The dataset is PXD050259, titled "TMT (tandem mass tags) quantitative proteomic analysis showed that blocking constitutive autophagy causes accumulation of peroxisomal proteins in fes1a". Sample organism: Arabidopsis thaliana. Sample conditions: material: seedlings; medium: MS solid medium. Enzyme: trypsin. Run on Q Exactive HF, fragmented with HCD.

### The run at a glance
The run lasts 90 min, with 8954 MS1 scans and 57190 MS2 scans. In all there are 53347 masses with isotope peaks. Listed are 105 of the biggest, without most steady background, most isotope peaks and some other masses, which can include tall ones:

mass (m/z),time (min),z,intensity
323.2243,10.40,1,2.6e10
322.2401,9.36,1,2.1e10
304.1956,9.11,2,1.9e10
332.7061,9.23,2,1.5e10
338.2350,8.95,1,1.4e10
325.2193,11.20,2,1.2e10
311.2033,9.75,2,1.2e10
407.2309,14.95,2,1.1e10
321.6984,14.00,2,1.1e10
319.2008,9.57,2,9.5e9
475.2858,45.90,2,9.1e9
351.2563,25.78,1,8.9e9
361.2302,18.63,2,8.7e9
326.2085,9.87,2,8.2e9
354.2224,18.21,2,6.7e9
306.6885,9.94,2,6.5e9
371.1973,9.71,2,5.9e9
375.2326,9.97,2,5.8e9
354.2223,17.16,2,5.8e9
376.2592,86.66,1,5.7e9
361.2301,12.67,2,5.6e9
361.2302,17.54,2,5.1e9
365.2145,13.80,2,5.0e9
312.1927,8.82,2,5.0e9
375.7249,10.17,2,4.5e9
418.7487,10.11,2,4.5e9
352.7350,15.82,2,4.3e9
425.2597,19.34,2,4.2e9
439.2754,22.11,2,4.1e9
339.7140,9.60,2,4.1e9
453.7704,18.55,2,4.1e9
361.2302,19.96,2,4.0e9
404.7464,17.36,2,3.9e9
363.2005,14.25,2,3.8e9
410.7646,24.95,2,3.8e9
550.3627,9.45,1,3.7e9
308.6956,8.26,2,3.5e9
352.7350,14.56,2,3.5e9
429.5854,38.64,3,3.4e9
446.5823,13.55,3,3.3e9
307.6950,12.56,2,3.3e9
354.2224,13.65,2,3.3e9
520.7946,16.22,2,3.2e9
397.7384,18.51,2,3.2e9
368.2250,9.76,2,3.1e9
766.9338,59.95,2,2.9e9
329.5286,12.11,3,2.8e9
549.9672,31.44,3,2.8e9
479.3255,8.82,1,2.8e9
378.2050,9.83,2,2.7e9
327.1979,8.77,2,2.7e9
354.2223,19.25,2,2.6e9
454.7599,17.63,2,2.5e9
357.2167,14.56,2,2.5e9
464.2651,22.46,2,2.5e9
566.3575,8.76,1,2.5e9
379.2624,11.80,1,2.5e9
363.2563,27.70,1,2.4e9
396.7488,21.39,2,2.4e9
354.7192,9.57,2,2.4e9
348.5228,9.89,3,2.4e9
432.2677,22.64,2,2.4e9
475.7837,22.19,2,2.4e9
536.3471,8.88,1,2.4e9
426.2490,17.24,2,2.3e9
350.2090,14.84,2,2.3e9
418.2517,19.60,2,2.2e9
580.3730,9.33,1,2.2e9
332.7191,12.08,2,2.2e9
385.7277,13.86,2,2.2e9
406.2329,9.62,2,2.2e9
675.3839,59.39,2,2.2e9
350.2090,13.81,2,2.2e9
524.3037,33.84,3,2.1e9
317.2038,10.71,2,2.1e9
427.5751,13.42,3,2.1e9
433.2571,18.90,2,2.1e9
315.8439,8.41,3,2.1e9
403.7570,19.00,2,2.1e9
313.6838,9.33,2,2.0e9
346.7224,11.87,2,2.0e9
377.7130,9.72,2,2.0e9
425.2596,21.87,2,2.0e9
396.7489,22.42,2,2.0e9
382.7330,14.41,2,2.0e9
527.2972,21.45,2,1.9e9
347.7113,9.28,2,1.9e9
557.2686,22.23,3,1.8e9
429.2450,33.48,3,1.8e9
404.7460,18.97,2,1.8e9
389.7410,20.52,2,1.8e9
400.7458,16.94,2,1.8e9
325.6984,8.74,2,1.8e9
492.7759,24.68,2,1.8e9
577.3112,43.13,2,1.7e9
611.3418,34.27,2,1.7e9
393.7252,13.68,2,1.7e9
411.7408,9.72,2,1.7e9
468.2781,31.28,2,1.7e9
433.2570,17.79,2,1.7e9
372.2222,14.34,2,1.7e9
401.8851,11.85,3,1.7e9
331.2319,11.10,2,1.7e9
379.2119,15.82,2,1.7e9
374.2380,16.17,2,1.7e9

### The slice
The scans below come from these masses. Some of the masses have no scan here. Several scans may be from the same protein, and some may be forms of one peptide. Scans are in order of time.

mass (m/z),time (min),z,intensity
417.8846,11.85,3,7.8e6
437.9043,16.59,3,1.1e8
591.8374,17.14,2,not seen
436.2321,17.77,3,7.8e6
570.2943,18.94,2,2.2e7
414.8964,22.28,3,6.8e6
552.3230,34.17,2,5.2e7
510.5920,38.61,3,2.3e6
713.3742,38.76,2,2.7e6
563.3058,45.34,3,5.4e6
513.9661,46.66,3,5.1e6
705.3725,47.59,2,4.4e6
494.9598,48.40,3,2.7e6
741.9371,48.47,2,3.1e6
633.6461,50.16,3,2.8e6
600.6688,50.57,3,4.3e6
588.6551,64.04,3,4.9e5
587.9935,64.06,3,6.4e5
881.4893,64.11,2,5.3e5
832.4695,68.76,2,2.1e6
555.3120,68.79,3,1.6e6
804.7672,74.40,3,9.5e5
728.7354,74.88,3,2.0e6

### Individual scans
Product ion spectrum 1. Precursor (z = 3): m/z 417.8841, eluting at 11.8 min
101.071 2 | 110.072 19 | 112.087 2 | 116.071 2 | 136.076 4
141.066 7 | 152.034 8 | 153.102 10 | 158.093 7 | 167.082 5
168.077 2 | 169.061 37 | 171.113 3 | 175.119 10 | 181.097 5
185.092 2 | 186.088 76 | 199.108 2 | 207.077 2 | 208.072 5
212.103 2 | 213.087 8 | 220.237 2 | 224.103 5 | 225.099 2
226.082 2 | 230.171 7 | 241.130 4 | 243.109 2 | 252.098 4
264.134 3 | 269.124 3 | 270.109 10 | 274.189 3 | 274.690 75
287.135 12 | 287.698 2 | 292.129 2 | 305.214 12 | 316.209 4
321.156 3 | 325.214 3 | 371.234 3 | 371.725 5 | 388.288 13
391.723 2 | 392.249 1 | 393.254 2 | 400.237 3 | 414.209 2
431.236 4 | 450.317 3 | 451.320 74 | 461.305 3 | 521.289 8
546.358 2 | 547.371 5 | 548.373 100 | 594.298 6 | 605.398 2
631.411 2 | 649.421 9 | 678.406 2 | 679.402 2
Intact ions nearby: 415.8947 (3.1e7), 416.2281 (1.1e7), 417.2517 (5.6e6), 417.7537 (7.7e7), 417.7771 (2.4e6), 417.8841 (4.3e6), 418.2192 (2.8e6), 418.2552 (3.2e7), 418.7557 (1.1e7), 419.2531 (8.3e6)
Labelled peaks: y1 = 175.119, y3 = 431.236, y4 = 594.298, b2 = 521.289, y1-NH3 = 158.093, y3-NH3 = 414.209, imm Q = 101.071, imm H = 110.072, imm R-NH3 = 112.087, imm Y = 136.076, cleaved tag = 305.214
Leading candidate: [+304.2071]-TDHYQQR
Match confidence: probable, 90%
Source protein: Putative WEB family protein At1g65010, chloroplastic (At1g65010, F4I8B9)

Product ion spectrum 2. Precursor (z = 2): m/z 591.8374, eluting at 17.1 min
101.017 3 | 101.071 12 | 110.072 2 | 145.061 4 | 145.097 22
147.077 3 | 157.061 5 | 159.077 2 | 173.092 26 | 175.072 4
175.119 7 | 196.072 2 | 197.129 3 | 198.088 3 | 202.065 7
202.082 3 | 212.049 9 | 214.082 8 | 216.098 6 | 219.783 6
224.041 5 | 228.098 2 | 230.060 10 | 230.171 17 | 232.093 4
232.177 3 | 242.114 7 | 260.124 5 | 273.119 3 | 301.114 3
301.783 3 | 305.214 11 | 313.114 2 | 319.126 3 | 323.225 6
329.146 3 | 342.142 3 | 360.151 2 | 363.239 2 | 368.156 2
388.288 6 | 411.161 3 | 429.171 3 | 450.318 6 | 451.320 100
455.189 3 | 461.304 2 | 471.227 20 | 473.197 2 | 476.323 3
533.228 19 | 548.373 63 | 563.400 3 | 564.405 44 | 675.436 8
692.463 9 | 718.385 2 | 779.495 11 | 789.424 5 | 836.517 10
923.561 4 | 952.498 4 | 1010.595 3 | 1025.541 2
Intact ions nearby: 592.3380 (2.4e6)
Labelled peaks: y1 = 451.320, y2 = 564.405, y3 = 692.463, y4 = 779.495, y5 = 836.517, b2 = 173.092, b3 = 260.124, y3-NH3 = 675.436, b3-H2O = 242.114, b4-H2O = 329.146, b6-H2O = 473.197, a2 = 145.097, internal SG = 145.061, internal SS-CO = 147.077, internal SS-H2O = 157.061, internal AS = 159.077, internal SS = 175.072, internal SQ-H2O = 198.088, internal SSG-H2O = 214.082, internal SQ = 216.098, internal SSG = 232.093, internal GSQ = 273.119, internal SSGS = 319.126, internal SGSQ = 360.151, imm Q = 101.071, cleaved tag = 305.214
Leading candidate: TASSGSQIK[+304.2071]
Match confidence: secure, 99%
Source protein: Dynamin-related protein 3B (DRP3B, Q8LFT2)

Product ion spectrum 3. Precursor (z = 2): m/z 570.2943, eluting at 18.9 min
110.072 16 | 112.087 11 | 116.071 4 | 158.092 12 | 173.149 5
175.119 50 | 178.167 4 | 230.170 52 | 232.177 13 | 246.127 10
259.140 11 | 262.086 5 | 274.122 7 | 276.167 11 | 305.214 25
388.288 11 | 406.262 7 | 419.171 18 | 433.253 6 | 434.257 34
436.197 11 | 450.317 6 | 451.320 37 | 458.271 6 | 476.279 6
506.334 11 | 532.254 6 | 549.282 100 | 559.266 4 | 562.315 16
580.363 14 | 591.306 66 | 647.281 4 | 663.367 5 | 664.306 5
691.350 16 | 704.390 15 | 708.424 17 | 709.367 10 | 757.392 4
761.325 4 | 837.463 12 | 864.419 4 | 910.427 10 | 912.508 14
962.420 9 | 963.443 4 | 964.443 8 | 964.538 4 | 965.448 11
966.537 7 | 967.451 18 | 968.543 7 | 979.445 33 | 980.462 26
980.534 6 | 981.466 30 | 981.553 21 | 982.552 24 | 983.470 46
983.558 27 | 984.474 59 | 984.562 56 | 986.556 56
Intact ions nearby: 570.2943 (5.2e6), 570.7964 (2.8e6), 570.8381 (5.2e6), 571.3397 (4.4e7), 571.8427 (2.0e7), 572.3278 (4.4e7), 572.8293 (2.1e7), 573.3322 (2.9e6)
Labelled peaks: y1 = 175.119, y2 = 276.167, y3 = 436.197, y4 = 549.282, y5 = 664.306, b2 = 476.279, b3 = 591.306, b4 = 704.390, b5 = 864.419, y1-NH3 = 158.092, y2-NH3 = 259.140, y3-NH3 = 419.171, y4-NH3 = 532.254, y5-NH3 = 647.281, y6-NH3 = 761.325, b2-H2O = 458.271, imm R-NH3 = 112.087, cleaved tag = 305.214
Leading candidate: [+304.2071]-GNDIC[+57.0215]TR
Match confidence: secure, 99%
Source protein: Dynamin-related protein 3B (DRP3B, Q8LFT2) (or a close relative)

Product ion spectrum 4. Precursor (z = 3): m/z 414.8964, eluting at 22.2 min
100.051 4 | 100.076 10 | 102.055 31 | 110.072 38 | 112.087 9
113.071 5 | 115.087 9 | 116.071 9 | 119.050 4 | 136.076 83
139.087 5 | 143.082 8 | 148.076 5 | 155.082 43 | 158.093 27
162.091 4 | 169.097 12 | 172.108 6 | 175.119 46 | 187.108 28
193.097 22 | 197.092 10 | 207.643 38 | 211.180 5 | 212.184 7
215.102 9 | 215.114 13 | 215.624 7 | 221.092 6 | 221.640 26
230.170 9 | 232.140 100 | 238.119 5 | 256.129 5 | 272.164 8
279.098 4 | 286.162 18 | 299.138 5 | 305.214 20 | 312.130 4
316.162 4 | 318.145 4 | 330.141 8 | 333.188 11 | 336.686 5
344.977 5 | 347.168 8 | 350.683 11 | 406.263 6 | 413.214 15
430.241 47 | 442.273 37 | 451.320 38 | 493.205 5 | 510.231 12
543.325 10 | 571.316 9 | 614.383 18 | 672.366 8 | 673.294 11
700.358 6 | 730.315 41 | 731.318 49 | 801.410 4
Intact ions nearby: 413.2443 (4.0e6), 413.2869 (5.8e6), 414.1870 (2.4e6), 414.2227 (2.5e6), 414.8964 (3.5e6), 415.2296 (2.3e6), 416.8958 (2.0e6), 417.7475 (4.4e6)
Labelled peaks: y1 = 175.119, y3 = 333.188, y4 = 430.241, y4 2+ = 215.624, y5 = 543.325, y5 2+ = 272.164, y6 = 672.366, y6 2+ = 336.686, y7 = 801.410, b1 = 442.273, b1 2+ = 221.640, b2 = 571.316, b2 2+ = 286.162, b3 = 700.358, b3 2+ = 350.683, y1-NH3 = 158.093, y3-NH3 = 316.162, y4-NH3 = 413.214, internal PGT-H2O = 238.119, internal PGT = 256.129, imm E = 102.055, imm H = 110.072, imm R-NH3 = 112.087, cleaved tag = 305.214
Leading candidate: [+304.2071]-HEELPGTR
Match confidence: secure, 98%
Source protein: Dynamin-related protein 3B (DRP3B, Q8LFT2)

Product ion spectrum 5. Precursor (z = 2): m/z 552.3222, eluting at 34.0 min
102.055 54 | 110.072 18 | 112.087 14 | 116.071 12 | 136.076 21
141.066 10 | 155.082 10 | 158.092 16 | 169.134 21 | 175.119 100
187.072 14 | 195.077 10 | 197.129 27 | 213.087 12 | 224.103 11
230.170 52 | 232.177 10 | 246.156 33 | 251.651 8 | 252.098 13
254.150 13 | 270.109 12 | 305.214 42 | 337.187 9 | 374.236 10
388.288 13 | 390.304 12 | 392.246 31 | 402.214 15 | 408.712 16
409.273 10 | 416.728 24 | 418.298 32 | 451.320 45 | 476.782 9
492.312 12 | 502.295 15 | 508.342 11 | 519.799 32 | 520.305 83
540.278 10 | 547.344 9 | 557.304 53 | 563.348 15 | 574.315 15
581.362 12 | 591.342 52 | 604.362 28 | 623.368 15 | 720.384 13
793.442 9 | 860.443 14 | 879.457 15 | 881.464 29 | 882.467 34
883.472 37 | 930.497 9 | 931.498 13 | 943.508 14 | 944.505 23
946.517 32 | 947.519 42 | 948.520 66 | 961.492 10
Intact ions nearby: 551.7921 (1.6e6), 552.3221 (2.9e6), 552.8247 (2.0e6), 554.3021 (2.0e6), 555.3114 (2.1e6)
Labelled peaks: y1 = 175.119, y5 = 557.304, b1 = 418.298, b2 = 547.344, b3 = 604.362, y1-NH3 = 158.092, y5-NH3 = 540.278, a1 = 390.304, imm E = 102.055, imm R-NH3 = 112.087, cleaved tag = 305.214
Leading candidate: [+304.2071]-IEGPVER
Match confidence: favoured, 80%
Source protein: Pyridoxine/pyridoxamine 5'-phosphate oxidase 1, chloroplastic (PPOX1, Q9LTX3), if the peptide is right

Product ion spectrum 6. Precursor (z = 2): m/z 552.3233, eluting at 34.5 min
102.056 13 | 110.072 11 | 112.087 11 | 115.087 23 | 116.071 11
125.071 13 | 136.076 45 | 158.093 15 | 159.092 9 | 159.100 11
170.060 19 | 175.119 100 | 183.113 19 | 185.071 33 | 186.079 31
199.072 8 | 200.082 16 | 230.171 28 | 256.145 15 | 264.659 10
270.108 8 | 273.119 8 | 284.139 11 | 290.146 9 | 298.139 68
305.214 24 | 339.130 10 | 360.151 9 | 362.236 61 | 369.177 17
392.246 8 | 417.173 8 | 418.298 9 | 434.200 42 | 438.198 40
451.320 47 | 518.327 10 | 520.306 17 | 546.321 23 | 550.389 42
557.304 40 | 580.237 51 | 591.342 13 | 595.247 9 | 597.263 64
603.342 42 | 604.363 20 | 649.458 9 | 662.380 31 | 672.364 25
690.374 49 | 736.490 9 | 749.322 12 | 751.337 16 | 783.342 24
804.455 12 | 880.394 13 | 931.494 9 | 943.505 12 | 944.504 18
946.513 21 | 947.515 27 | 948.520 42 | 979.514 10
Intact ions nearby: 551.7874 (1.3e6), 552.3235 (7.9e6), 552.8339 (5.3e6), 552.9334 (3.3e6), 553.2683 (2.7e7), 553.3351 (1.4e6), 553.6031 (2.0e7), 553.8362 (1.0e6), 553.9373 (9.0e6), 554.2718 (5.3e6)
Labelled peaks: y1 = 175.119, y5 = 557.304, b1 = 418.298, b3 = 604.363, y1-NH3 = 158.093, imm E = 102.056, imm R-NH3 = 112.087, cleaved tag = 305.214
Leading candidate: [+304.2071]-IEGPVER
Match confidence: probable, 90%
Source protein: Pyridoxine/pyridoxamine 5'-phosphate oxidase 1, chloroplastic (PPOX1, Q9LTX3)

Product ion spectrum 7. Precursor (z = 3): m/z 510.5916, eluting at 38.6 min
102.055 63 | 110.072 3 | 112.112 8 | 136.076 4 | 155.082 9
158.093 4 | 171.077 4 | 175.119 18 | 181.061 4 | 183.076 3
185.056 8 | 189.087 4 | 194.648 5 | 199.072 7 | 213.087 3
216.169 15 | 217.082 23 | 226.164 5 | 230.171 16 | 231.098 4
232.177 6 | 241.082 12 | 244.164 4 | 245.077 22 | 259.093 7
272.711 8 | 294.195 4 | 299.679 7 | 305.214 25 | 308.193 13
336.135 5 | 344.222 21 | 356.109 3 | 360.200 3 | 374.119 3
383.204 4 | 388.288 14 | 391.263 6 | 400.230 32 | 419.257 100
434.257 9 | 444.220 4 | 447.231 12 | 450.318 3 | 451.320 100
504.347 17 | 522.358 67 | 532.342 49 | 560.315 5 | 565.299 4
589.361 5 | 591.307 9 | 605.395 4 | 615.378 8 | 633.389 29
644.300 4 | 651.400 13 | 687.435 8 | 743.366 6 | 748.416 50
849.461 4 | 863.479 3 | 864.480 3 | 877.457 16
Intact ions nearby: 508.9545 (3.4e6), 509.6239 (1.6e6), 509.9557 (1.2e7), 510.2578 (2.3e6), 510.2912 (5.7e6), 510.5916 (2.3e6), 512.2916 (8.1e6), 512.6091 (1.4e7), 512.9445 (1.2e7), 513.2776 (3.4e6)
Labelled peaks: y1 = 175.119, y4 = 360.200, y5 = 447.231, y6 = 560.315, b1 = 434.257, b2 = 565.299, y1-NH3 = 158.093, imm E = 102.055, cleaved tag = 305.214
Leading candidate: [+304.2071]-EMSTSELSGGAR selected as M+1
Match confidence: favoured, 75%
Source protein: Dynamin-related protein 3B (DRP3B, Q8LFT2) (or a close relative), if the peptide is right

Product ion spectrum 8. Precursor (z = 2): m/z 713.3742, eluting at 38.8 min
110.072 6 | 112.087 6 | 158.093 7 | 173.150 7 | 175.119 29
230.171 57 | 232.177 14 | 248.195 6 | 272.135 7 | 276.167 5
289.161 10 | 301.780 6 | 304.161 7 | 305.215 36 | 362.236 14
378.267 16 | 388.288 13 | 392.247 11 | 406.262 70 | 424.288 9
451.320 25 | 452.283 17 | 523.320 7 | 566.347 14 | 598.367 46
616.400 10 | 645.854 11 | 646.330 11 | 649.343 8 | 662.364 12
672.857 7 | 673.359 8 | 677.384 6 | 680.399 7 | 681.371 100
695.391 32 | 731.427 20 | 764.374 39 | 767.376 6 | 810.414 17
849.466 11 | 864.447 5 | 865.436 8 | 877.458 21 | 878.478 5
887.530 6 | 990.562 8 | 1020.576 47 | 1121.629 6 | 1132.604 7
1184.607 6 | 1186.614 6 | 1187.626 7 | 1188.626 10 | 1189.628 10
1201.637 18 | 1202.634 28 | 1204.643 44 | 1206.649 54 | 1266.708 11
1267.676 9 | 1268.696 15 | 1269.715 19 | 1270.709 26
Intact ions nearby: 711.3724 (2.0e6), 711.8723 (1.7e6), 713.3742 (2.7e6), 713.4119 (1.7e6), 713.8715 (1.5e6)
Labelled peaks: y1 = 175.119, y2 = 289.161, y5 = 662.364, b1 = 392.247, b3 = 649.343, b4 = 764.374, b5 = 877.458, y1-NH3 = 158.093, y2-NH3 = 272.135, y5-CH4SO = 598.367, b8-CH4SO = 1187.626, a5 = 849.466, precursor-CH4SO 2+ = 681.371, imm R-NH3 = 112.087, cleaved tag = 305.215, b8-CH4SO isotope = 1188.626, b8-CH4SO 2nd isotope = 1189.628
Leading candidate: [+304.2071]-SQEDILM[+15.9949]NR
Match confidence: probable, 90%
Source protein: Dynamin-related protein 3B (DRP3B, Q8LFT2)

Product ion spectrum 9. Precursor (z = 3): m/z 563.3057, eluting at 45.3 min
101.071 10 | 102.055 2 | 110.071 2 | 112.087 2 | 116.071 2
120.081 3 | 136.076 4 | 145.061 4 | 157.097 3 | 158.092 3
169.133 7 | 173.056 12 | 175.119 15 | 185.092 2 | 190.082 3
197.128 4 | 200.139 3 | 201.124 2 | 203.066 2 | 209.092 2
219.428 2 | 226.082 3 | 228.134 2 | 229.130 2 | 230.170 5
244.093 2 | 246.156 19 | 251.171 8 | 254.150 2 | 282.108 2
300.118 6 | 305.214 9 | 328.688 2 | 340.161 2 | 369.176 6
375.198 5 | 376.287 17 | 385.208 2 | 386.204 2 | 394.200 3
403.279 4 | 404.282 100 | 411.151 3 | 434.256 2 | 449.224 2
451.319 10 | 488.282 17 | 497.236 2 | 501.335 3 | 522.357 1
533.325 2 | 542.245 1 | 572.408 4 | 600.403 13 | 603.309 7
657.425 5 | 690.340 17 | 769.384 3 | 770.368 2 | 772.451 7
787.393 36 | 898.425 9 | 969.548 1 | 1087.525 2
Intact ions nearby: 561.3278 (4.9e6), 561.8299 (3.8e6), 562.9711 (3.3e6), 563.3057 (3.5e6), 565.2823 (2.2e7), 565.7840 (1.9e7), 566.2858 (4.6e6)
Labelled peaks: y1 = 175.119, y2 = 246.156, y3 = 375.198, y4 = 488.282, y5 = 603.309, y6 = 690.340, y7 = 787.393, y7 2+ = 394.200, b1 = 404.282, b2 = 501.335, b3 = 600.403, b4 = 657.425, b5 = 772.451, y1-NH3 = 158.092, y2-NH3 = 229.130, y7-H2O = 769.384, y7-NH3 = 770.368, y8-NH3 = 898.425, y8-H2O 2+ = 449.224, a1 = 376.287, a3 = 572.408, internal GD-CO = 145.061, internal VG = 157.097, internal PV-CO = 169.133, internal GD = 173.056, internal PS = 185.092, internal PV = 197.128, internal SD = 203.066, internal DQ = 244.093, internal PVG = 254.150, internal PSD-H2O = 282.108, internal PSD = 300.118, internal PVGD = 369.176, internal PVGDQ = 497.236, internal PSDIE = 542.245, imm Q = 101.071, imm E = 102.055, imm R-NH3 = 112.087, cleaved tag = 305.214
Leading candidate: [+304.2071]-VPVGDQPSDIEAR selected as M+1
Match confidence: secure, 99%
Source protein: Dynamin-related protein 3B (DRP3B, Q8LFT2) (or a close relative)

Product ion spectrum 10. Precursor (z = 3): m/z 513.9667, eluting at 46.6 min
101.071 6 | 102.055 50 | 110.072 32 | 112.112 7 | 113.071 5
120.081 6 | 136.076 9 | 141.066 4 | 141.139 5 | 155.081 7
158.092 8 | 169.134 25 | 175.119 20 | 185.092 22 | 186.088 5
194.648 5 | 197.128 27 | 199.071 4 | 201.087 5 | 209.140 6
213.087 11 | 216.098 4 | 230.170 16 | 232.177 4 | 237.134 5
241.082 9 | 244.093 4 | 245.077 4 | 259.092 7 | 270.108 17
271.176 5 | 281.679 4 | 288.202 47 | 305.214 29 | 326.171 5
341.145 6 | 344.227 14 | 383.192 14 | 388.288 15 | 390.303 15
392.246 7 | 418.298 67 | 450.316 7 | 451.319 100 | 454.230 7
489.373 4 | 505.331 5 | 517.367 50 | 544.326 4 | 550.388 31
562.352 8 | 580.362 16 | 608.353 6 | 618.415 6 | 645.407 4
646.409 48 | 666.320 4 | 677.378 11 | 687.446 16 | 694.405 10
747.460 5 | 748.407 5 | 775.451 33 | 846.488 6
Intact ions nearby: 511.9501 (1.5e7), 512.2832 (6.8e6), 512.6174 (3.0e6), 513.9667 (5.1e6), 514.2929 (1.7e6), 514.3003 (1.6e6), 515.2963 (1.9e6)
Labelled peaks: y1 = 451.319, y2 = 580.362, y3 = 694.405, b1 = 418.298, b2 = 517.367, b3 = 646.409, b4 = 775.451, b5 = 846.488, y2-H2O = 562.352, y2-H2O 2+ = 281.679, y3-NH3 = 677.378, a1 = 390.303, a2 = 489.373, a3 = 618.415, a4 = 747.460, internal AN-CO = 158.092, internal AN = 186.088, internal EA = 201.087, internal NE-CO = 216.098, internal EE-H2O = 241.082, internal NE = 244.093, internal EE = 259.092, imm E = 102.055, cleaved tag = 305.214
Leading candidate: [+304.2071]-LVEEANEK[+304.2071]
Match confidence: secure, 99%
Source protein: Putative WEB family protein At1g65010, chloroplastic (At1g65010, F4I8B9)

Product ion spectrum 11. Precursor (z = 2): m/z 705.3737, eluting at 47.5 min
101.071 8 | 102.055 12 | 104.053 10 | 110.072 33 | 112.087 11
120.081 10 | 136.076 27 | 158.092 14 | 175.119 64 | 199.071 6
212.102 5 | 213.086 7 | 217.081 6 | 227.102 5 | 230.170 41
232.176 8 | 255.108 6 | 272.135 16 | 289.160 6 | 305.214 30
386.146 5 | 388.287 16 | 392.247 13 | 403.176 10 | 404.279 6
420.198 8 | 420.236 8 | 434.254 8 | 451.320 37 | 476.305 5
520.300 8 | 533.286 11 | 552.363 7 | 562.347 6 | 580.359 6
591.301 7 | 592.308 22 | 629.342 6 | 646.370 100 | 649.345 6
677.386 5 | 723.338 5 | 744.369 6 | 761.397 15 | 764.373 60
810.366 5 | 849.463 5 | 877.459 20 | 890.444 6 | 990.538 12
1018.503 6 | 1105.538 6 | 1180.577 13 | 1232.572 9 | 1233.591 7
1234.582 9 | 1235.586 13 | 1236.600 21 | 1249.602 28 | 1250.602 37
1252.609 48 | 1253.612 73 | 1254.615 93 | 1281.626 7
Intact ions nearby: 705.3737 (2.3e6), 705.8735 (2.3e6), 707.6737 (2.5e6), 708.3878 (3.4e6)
Compared with scan 8, the neutral mass is about 16.00 Da lighter. Shared peaks include that scan's b1, b3, b4, b5, y1 and y2. Moved by the same mass: scan 8's y5 to 646.370.
Labelled peaks: y1 = 175.119, y2 = 289.160, y3 = 420.198, y4 = 533.286, y5 = 646.370, y6 = 761.397, y7 = 890.444, y8 = 1018.503, b1 = 392.247, b2 = 520.300, b3 = 649.345, b4 = 764.373, b5 = 877.459, b6 = 990.538, y1-NH3 = 158.092, y2-NH3 = 272.135, y3-NH3 = 403.176, y5-NH3 = 629.342, y6-NH3 = 744.369, a5 = 849.463, imm Q = 101.071, imm E = 102.055, imm M = 104.053, imm R-NH3 = 112.087, cleaved tag = 305.214
Leading candidate: [+304.2071]-SQEDILMNR
Match confidence: secure, 99%
Source protein: Dynamin-related protein 3B (DRP3B, Q8LFT2)

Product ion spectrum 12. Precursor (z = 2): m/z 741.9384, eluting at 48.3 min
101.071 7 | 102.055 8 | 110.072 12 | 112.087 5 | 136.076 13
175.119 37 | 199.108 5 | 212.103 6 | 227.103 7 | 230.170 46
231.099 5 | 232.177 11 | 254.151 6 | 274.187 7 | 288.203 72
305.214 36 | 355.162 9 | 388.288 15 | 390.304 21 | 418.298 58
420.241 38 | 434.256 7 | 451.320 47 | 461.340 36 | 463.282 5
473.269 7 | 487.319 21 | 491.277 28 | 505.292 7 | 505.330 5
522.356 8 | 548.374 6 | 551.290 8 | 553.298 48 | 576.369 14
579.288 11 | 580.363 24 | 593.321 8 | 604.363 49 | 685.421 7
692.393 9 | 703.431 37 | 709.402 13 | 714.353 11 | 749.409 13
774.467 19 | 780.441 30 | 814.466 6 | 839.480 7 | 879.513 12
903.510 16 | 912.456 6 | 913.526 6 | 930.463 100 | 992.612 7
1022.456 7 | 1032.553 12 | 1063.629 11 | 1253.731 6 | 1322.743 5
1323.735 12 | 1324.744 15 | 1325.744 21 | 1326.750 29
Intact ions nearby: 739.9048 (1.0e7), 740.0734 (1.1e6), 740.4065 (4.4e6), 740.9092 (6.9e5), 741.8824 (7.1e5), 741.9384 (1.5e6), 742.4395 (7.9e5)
Labelled peaks: y1 = 451.320, y2 = 580.363, y3 = 709.402, y4 = 780.441, y5 = 879.513, y7 = 1063.629, b1 = 420.241, b2 = 491.277, b3 = 604.363, b4 = 703.431, b5 = 774.467, b6 = 903.510, b7 = 1032.553, b2-H2O = 473.269, b4-H2O = 685.421, a2 = 463.282, a3 = 576.369, imm E = 102.055, cleaved tag = 305.214
Leading candidate: [+304.2071]-DALVAEEK[+304.2071]
Match confidence: secure, 99%
Source protein: Dynamin-related protein 3B (DRP3B, Q8LFT2)

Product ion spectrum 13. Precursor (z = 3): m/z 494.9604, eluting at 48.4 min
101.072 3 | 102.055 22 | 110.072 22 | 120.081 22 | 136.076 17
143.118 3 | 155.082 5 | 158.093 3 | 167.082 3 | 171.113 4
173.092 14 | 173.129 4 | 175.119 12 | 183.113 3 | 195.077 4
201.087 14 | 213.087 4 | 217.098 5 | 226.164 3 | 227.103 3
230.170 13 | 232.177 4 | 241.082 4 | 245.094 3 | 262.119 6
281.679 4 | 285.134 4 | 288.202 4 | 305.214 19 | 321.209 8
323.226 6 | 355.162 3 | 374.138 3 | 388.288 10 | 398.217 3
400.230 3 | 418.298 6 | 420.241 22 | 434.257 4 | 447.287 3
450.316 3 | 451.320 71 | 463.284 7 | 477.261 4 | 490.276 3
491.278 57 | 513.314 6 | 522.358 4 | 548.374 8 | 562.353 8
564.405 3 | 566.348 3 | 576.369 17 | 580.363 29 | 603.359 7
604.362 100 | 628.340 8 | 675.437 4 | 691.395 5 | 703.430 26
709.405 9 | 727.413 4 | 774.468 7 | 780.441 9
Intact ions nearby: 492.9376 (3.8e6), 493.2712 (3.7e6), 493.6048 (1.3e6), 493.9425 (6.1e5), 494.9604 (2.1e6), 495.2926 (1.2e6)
Same neutral mass as scan 12, at another charge and at about the same time. The peaks in common include that scan's b2, b3, b4, b5, y1, y2, y3 and y4.
Labelled peaks: y1 = 451.320, y1 2+ = 226.164, y2 = 580.363, y3 = 709.405, y4 = 780.441, b1 = 420.241, b2 = 491.278, b3 = 604.362, b4 = 703.430, b5 = 774.468, y2-H2O = 562.353, y2-H2O 2+ = 281.679, y3-H2O = 691.395, a2 = 463.284, a3 = 576.369, a4 = 675.437, internal VA-CO = 143.118, internal VA = 171.113, internal AE-CO = 173.092, internal AE = 201.087, imm E = 102.055, cleaved tag = 305.214
Leading candidate: [+304.2071]-DALVAEEK[+304.2071]
Match confidence: secure, 99%
Source protein: Dynamin-related protein 3B (DRP3B, Q8LFT2)

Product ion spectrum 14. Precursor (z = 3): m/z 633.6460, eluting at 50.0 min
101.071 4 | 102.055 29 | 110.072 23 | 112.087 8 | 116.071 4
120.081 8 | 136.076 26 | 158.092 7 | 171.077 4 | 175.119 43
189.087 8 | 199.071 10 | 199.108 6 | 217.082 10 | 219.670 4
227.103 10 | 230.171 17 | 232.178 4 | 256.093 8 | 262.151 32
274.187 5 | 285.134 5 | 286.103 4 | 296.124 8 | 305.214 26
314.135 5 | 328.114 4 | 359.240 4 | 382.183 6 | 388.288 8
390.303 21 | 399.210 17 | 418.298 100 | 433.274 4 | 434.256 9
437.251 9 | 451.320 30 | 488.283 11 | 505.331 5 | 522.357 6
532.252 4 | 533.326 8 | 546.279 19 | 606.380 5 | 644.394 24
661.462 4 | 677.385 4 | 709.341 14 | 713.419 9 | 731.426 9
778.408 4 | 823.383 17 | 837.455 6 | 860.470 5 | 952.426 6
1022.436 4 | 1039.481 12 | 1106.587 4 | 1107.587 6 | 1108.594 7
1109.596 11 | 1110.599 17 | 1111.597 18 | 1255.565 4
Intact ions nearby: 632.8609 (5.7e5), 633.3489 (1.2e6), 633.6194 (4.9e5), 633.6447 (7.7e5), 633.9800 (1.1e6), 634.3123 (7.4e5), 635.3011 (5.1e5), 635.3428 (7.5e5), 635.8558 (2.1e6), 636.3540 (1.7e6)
Labelled peaks: y1 = 175.119, y2 = 262.151, y3 = 399.210, y4 = 546.279, y5 = 709.341, y6 = 823.383, y7 = 952.426, b1 = 418.298, b3 = 644.394, b4 = 731.426, b5 = 860.470, y1-NH3 = 158.092, y3-NH3 = 382.183, y8-NH3 = 1022.436, b4-H2O = 713.419, a1 = 390.303, internal ES-CO = 189.087, internal ES-H2O = 199.071, internal PE-CO = 199.108, internal ES = 217.082, internal PE = 227.103, internal FH = 285.134, internal PES-H2O = 296.124, internal PES = 314.135, imm E = 102.055, imm H = 110.072, imm R-NH3 = 112.087, imm F = 120.081, imm Y = 136.076, cleaved tag = 305.214
Leading candidate: [+304.2071]-IPESESENYFHSR
Match confidence: secure, 99%
Source protein: Pyridoxine/pyridoxamine 5'-phosphate oxidase 1, chloroplastic (PPOX1, Q9LTX3)

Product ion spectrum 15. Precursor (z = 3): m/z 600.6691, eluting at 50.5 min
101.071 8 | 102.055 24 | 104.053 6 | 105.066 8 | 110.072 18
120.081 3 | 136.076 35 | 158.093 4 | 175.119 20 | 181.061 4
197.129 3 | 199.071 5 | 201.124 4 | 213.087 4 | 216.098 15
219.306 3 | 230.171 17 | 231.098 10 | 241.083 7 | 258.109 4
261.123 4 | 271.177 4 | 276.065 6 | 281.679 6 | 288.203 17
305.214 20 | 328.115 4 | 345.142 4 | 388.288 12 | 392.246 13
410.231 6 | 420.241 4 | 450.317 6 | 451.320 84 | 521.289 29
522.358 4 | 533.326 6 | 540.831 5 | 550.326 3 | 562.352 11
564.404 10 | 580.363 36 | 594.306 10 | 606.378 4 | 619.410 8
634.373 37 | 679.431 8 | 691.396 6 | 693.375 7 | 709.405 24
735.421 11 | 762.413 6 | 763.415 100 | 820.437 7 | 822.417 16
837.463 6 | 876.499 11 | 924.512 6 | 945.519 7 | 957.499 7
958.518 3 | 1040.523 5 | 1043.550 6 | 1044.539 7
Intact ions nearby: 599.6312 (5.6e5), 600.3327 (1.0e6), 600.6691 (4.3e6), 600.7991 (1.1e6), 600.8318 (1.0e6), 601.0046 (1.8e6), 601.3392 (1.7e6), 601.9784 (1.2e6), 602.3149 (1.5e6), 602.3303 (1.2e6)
Labelled peaks: y1 = 451.320, y2 = 580.363, y3 = 709.405, y4 = 837.463, b1 = 392.246, b2 = 521.289, b3 = 634.373, b4 = 763.415, b5 = 876.499, y2-H2O = 562.352, y2-H2O 2+ = 281.679, y3-H2O = 691.396, y4-NH3 = 820.437, y4-H2O 2+ = 410.231, b6-H2O = 945.519, a3 = 606.378, a4 = 735.421, internal IS = 201.124, internal SQ = 216.098, internal QE = 258.109, internal SQE = 345.142, imm Q = 101.071, imm E = 102.055, cleaved tag = 305.214
Leading candidate: [+304.2071]-SELEISQEEK[+304.2071]
Match confidence: secure, 99%
Source protein: Putative WEB family protein At1g65010, chloroplastic (At1g65010, F4I8B9)

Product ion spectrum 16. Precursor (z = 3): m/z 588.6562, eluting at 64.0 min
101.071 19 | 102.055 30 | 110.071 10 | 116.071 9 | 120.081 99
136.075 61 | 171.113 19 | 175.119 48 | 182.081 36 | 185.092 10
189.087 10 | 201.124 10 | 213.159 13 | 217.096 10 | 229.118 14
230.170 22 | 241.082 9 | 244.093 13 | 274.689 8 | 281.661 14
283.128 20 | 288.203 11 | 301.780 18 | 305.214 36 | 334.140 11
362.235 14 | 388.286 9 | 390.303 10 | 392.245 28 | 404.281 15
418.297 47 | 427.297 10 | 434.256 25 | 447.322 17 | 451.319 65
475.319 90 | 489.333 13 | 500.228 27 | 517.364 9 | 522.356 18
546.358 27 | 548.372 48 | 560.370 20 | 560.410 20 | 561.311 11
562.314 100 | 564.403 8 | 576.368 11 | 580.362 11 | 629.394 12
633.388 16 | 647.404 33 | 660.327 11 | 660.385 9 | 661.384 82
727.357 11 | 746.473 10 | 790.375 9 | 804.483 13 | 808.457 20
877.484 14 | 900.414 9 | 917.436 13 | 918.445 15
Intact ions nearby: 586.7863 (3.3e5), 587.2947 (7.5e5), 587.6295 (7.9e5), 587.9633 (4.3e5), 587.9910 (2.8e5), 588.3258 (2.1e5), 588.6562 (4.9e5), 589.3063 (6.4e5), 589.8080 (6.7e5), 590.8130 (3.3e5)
Labelled peaks: y1 = 175.119, y2 = 288.203, y5 = 660.327, y7 = 917.436, b1 = 418.297, b2 = 546.358, b3 = 647.404, b4 = 746.473, y7-NH3 = 900.414, b3-H2O = 629.394, a1 = 390.303, imm Q = 101.071, imm E = 102.055, cleaved tag = 305.214, y7 isotope = 918.445
Leading candidate: [+304.2071]-LQTVVQENEELR selected as M+2
Match confidence: favoured, 65%
Alternatives: [+304.2071]-LQTVVQ[+0.9840]ENEELR selected as M+1 (outside chance, 20%)
Source protein: Putative WEB family protein At1g65010, chloroplastic (At1g65010, F4I8B9) (or a close relative)

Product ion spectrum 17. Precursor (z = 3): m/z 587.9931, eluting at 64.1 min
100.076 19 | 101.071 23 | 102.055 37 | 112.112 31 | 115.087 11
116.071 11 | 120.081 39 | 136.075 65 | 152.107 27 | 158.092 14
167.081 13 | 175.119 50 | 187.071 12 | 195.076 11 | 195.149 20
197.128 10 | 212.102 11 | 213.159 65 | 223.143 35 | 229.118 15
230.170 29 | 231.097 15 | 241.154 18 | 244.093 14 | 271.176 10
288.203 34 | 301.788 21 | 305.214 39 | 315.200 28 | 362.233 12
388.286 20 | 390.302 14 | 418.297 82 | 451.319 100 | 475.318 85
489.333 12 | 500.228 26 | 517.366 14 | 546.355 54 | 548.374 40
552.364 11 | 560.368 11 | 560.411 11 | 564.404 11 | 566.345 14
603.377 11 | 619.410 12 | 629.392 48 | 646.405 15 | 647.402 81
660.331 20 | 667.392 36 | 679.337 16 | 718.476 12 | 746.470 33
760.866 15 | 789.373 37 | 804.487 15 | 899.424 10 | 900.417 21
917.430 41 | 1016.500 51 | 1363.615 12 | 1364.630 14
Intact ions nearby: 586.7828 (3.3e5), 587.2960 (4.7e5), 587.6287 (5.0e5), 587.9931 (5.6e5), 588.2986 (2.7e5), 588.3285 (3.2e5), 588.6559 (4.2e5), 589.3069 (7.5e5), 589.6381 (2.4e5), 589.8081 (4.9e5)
Labelled peaks: y1 = 175.119, y2 = 288.203, y5 = 660.331, y6 = 789.373, y7 = 917.430, y8 = 1016.500, b1 = 418.297, b2 = 546.355, b3 = 647.402, b4 = 746.470, y1-NH3 = 158.092, y2-NH3 = 271.176, y7-H2O = 899.424, b3-H2O = 629.392, a1 = 390.302, a3 = 619.410, a4 = 718.476, imm Q = 101.071, imm E = 102.055, cleaved tag = 305.214
Leading candidate: [+304.2071]-LQTVVQENEELR
Match confidence: secure, 99%
Source protein: Putative WEB family protein At1g65010, chloroplastic (At1g65010, F4I8B9) (or a close relative)

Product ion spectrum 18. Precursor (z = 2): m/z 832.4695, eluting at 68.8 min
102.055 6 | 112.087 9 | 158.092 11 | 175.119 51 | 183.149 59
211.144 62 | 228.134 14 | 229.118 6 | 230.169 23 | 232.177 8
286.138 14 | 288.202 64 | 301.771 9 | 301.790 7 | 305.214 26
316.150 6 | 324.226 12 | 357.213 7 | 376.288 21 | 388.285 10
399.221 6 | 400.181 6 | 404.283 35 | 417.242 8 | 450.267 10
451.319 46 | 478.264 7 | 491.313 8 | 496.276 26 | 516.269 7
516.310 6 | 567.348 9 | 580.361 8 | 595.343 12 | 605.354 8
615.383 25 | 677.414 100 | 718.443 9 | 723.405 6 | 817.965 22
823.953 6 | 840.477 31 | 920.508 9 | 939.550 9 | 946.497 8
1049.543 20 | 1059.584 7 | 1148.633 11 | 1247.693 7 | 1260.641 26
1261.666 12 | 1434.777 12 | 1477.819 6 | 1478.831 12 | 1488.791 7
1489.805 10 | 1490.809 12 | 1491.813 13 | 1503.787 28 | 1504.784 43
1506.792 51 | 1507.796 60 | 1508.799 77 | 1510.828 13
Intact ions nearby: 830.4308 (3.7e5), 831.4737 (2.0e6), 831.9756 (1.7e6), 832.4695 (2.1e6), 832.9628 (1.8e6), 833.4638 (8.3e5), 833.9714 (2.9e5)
Labelled peaks: y1 = 175.119, y2 = 288.202, y3 = 417.242, y4 = 516.310, y5 = 615.383, y8 = 946.497, y9 = 1059.584, y11 = 1260.641, b1 = 404.283, b2 = 491.313, b3 = 605.354, b4 = 718.443, b6 = 920.508, b7 = 1049.543, b8 = 1148.633, b9 = 1247.693, b11 = 1489.805, y1-NH3 = 158.092, a1 = 376.288, precursor-NH3 2+ = 823.953, internal LDS = 316.150, imm E = 102.055, imm R-NH3 = 112.087, cleaved tag = 305.214, b11 isotope = 1490.809, b11 2nd isotope = 1491.813
Leading candidate: [+304.2071]-VSNLDSEVVELR
Match confidence: probable, 90%
Source protein: hypothetical protein (At1g16520, A0A178W1A5)

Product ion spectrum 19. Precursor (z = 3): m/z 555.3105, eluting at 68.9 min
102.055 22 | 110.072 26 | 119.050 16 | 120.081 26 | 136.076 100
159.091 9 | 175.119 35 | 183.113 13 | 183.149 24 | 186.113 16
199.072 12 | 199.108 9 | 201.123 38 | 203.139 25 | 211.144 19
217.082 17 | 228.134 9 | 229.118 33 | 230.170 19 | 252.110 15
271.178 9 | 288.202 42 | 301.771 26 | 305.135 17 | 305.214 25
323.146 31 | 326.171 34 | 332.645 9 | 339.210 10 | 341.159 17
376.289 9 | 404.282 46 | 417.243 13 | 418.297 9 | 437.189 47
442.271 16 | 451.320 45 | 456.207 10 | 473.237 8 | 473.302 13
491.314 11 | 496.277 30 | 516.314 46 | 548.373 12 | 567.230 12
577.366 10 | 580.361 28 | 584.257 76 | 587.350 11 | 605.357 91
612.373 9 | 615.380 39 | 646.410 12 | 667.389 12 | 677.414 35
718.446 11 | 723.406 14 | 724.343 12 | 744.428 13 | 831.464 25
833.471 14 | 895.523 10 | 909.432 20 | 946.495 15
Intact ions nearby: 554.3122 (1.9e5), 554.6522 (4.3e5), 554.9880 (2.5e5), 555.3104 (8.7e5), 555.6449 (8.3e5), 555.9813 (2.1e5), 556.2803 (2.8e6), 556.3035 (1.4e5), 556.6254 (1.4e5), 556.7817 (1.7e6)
The same neutral mass as scan 18, at another charge and at about the same time. Recurring here: scan 18's b3, b4, y1, y2, y3, y4, y5 and y8.
Labelled peaks: y1 = 175.119, y2 = 288.202, y3 = 417.243, y4 = 516.314, y5 = 615.380, y6 = 744.428, y7 = 831.464, y8 = 946.495, b1 = 404.282, b2 = 491.314, b3 = 605.357, b4 = 718.446, b5 = 833.471, y2-NH3 = 271.178, b2-H2O = 473.302, b3-H2O = 587.350, a1 = 376.289, a3 = 577.366, imm E = 102.055, cleaved tag = 305.214
Leading candidate: [+304.2071]-VSNLDSEVVELR
Match confidence: secure, 99%
Source protein: hypothetical protein (At1g16520, A0A178W1A5)

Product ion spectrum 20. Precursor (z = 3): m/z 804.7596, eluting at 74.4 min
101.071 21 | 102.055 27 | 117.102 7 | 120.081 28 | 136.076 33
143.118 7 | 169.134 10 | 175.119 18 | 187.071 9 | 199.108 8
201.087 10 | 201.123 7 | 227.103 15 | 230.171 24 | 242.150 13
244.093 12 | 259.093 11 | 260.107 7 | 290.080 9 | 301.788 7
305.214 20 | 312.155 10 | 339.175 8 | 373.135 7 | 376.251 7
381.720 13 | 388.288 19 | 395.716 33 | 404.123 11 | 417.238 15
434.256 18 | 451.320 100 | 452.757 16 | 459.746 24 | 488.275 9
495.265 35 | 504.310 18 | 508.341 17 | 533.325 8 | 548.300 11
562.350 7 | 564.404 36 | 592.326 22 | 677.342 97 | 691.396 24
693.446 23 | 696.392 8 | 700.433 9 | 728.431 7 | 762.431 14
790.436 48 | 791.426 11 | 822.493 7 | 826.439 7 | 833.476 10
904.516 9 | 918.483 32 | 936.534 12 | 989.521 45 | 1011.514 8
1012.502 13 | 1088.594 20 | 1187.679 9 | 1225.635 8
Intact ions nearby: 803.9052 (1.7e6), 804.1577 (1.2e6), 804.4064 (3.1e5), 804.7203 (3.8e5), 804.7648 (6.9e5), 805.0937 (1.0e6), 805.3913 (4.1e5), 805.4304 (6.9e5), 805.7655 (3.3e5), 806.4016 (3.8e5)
Labelled peaks: y1 = 451.320, y2 = 564.404, y3 = 693.446, y4 = 822.493, y5 = 936.534, b1 = 434.256, b2 = 548.300, b3 = 677.342, b5 = 918.483, b6 = 989.521, b7 = 1088.594, internal ENE = 373.135, internal C[+57.0215]EN = 404.123, imm Q = 101.071, imm E = 102.055, cleaved tag = 305.214
Leading candidate: [+304.2071]-ENELQAVVC[+57.0215]ENEELK[+304.2071]
Match confidence: secure, 99%
Source protein: Putative WEB family protein At1g65010, chloroplastic (At1g65010, F4I8B9)

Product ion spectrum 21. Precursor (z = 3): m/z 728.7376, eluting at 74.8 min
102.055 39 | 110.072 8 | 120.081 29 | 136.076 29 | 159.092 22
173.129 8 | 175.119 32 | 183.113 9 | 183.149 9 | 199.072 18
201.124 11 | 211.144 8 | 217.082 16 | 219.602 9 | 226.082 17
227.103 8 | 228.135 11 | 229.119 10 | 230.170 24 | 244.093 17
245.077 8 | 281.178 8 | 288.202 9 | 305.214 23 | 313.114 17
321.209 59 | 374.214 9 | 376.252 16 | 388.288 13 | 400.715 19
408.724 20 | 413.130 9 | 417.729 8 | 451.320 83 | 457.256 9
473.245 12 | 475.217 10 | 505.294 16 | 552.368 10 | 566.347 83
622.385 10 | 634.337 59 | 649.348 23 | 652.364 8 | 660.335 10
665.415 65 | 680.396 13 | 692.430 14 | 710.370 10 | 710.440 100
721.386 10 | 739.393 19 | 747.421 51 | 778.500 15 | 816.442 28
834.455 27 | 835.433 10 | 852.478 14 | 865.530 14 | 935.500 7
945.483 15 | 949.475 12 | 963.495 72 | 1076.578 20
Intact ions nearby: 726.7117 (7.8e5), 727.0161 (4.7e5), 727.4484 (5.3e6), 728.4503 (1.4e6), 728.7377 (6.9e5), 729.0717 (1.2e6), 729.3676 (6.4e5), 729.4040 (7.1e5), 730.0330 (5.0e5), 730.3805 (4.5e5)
Labelled peaks: y1 = 451.320, y2 = 566.347, y3 = 665.415, y4 = 778.500, y5 = 865.530, b1 = 376.252, b2 = 505.294, b3 = 634.337, b4 = 747.421, b5 = 834.455, b6 = 963.495, b7 = 1076.578, b5-H2O = 816.442, b6-H2O = 945.483, a6 = 935.500, internal LS-CO = 173.129, internal LS-H2O = 183.113, internal SE-H2O = 199.072, internal LS = 201.124, internal SE = 217.082, internal NE-H2O = 226.082, internal LN = 228.135, internal NE = 244.093, imm E = 102.055, cleaved tag = 305.214
Leading candidate: [+304.2071]-AEELSELNESLVDK[+304.2071]
Match confidence: secure, 99%
Source protein: Putative WEB family protein At1g65010, chloroplastic (At1g65010, F4I8B9)

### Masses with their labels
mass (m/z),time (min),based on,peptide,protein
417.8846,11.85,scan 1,[+304.2071]-TDHYQQR,At1g65010
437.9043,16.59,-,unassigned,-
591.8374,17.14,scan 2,TASSGSQIK[+304.2071],DRP3B
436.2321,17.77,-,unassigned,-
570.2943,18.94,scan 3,[+304.2071]-GNDIC[+57.0215]TR,DRP3B (or a close relative)
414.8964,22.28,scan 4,[+304.2071]-HEELPGTR,DRP3B
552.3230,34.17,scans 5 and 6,[+304.2071]-IEGPVER,PPOX1
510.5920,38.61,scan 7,[+304.2071]-EMSTSELSGGAR selected as M+1 (uncertain),"DRP3B (or a close relative), if the peptide is right"
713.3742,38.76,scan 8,[+304.2071]-SQEDILM[+15.9949]NR,DRP3B
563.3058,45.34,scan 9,[+304.2071]-VPVGDQPSDIEAR selected as M+1,DRP3B (or a close relative)
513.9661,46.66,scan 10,[+304.2071]-LVEEANEK[+304.2071],At1g65010
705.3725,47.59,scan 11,[+304.2071]-SQEDILMNR,DRP3B
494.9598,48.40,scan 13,[+304.2071]-DALVAEEK[+304.2071],DRP3B
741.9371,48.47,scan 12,[+304.2071]-DALVAEEK[+304.2071],DRP3B
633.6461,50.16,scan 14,[+304.2071]-IPESESENYFHSR,PPOX1
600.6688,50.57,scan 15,[+304.2071]-SELEISQEEK[+304.2071],At1g65010
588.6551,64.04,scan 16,[+304.2071]-LQTVVQENEELR selected as M+2 (uncertain),At1g65010 (or a close relative)
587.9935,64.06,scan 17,[+304.2071]-LQTVVQENEELR,At1g65010 (or a close relative)
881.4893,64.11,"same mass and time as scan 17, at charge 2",[+304.2071]-LQTVVQENEELR,At1g65010 (or a close relative)
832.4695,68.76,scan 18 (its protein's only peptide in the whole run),[+304.2071]-VSNLDSEVVELR,hypothetical protein (A0A178W1A5) (rests on one peptide)
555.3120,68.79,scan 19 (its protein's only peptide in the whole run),[+304.2071]-VSNLDSEVVELR,hypothetical protein (A0A178W1A5) (rests on one peptide)
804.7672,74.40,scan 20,[+304.2071]-ENELQAVVC[+57.0215]ENEELK[+304.2071],At1g65010
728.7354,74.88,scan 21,[+304.2071]-AEELSELNESLVDK[+304.2071],At1g65010

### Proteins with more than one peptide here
- Scans 1, 10, 15, 16, 17, 20 and 21: 6 peptides of Putative WEB family protein At1g65010, chloroplastic (At1g65010, F4I8B9). These scans cover residues 121-128, 405-414, 874-887, 891-902, 1002-1016 and 1206-1212 of its 1345 residues. 1 of the peptides could also come from a close relative.
- Scans 2, 3, 4, 8, 9, 11, 12 and 13: 6 peptides of Dynamin-related protein 3B (DRP3B, Q8LFT2). These scans cover residues 72-78, 164-176, 259-267, 271-278, 549-557 and 759-766 of its 780 residues. 2 of the peptides could also come from a close relative. Scan 7 may belong here too.
- Scans 6 and 14: 2 peptides of Pyridoxine/pyridoxamine 5'-phosphate oxidase 1, chloroplastic (PPOX1, Q9LTX3). These scans cover residues 421-440 of its 530 residues. Scan 5 may belong here too.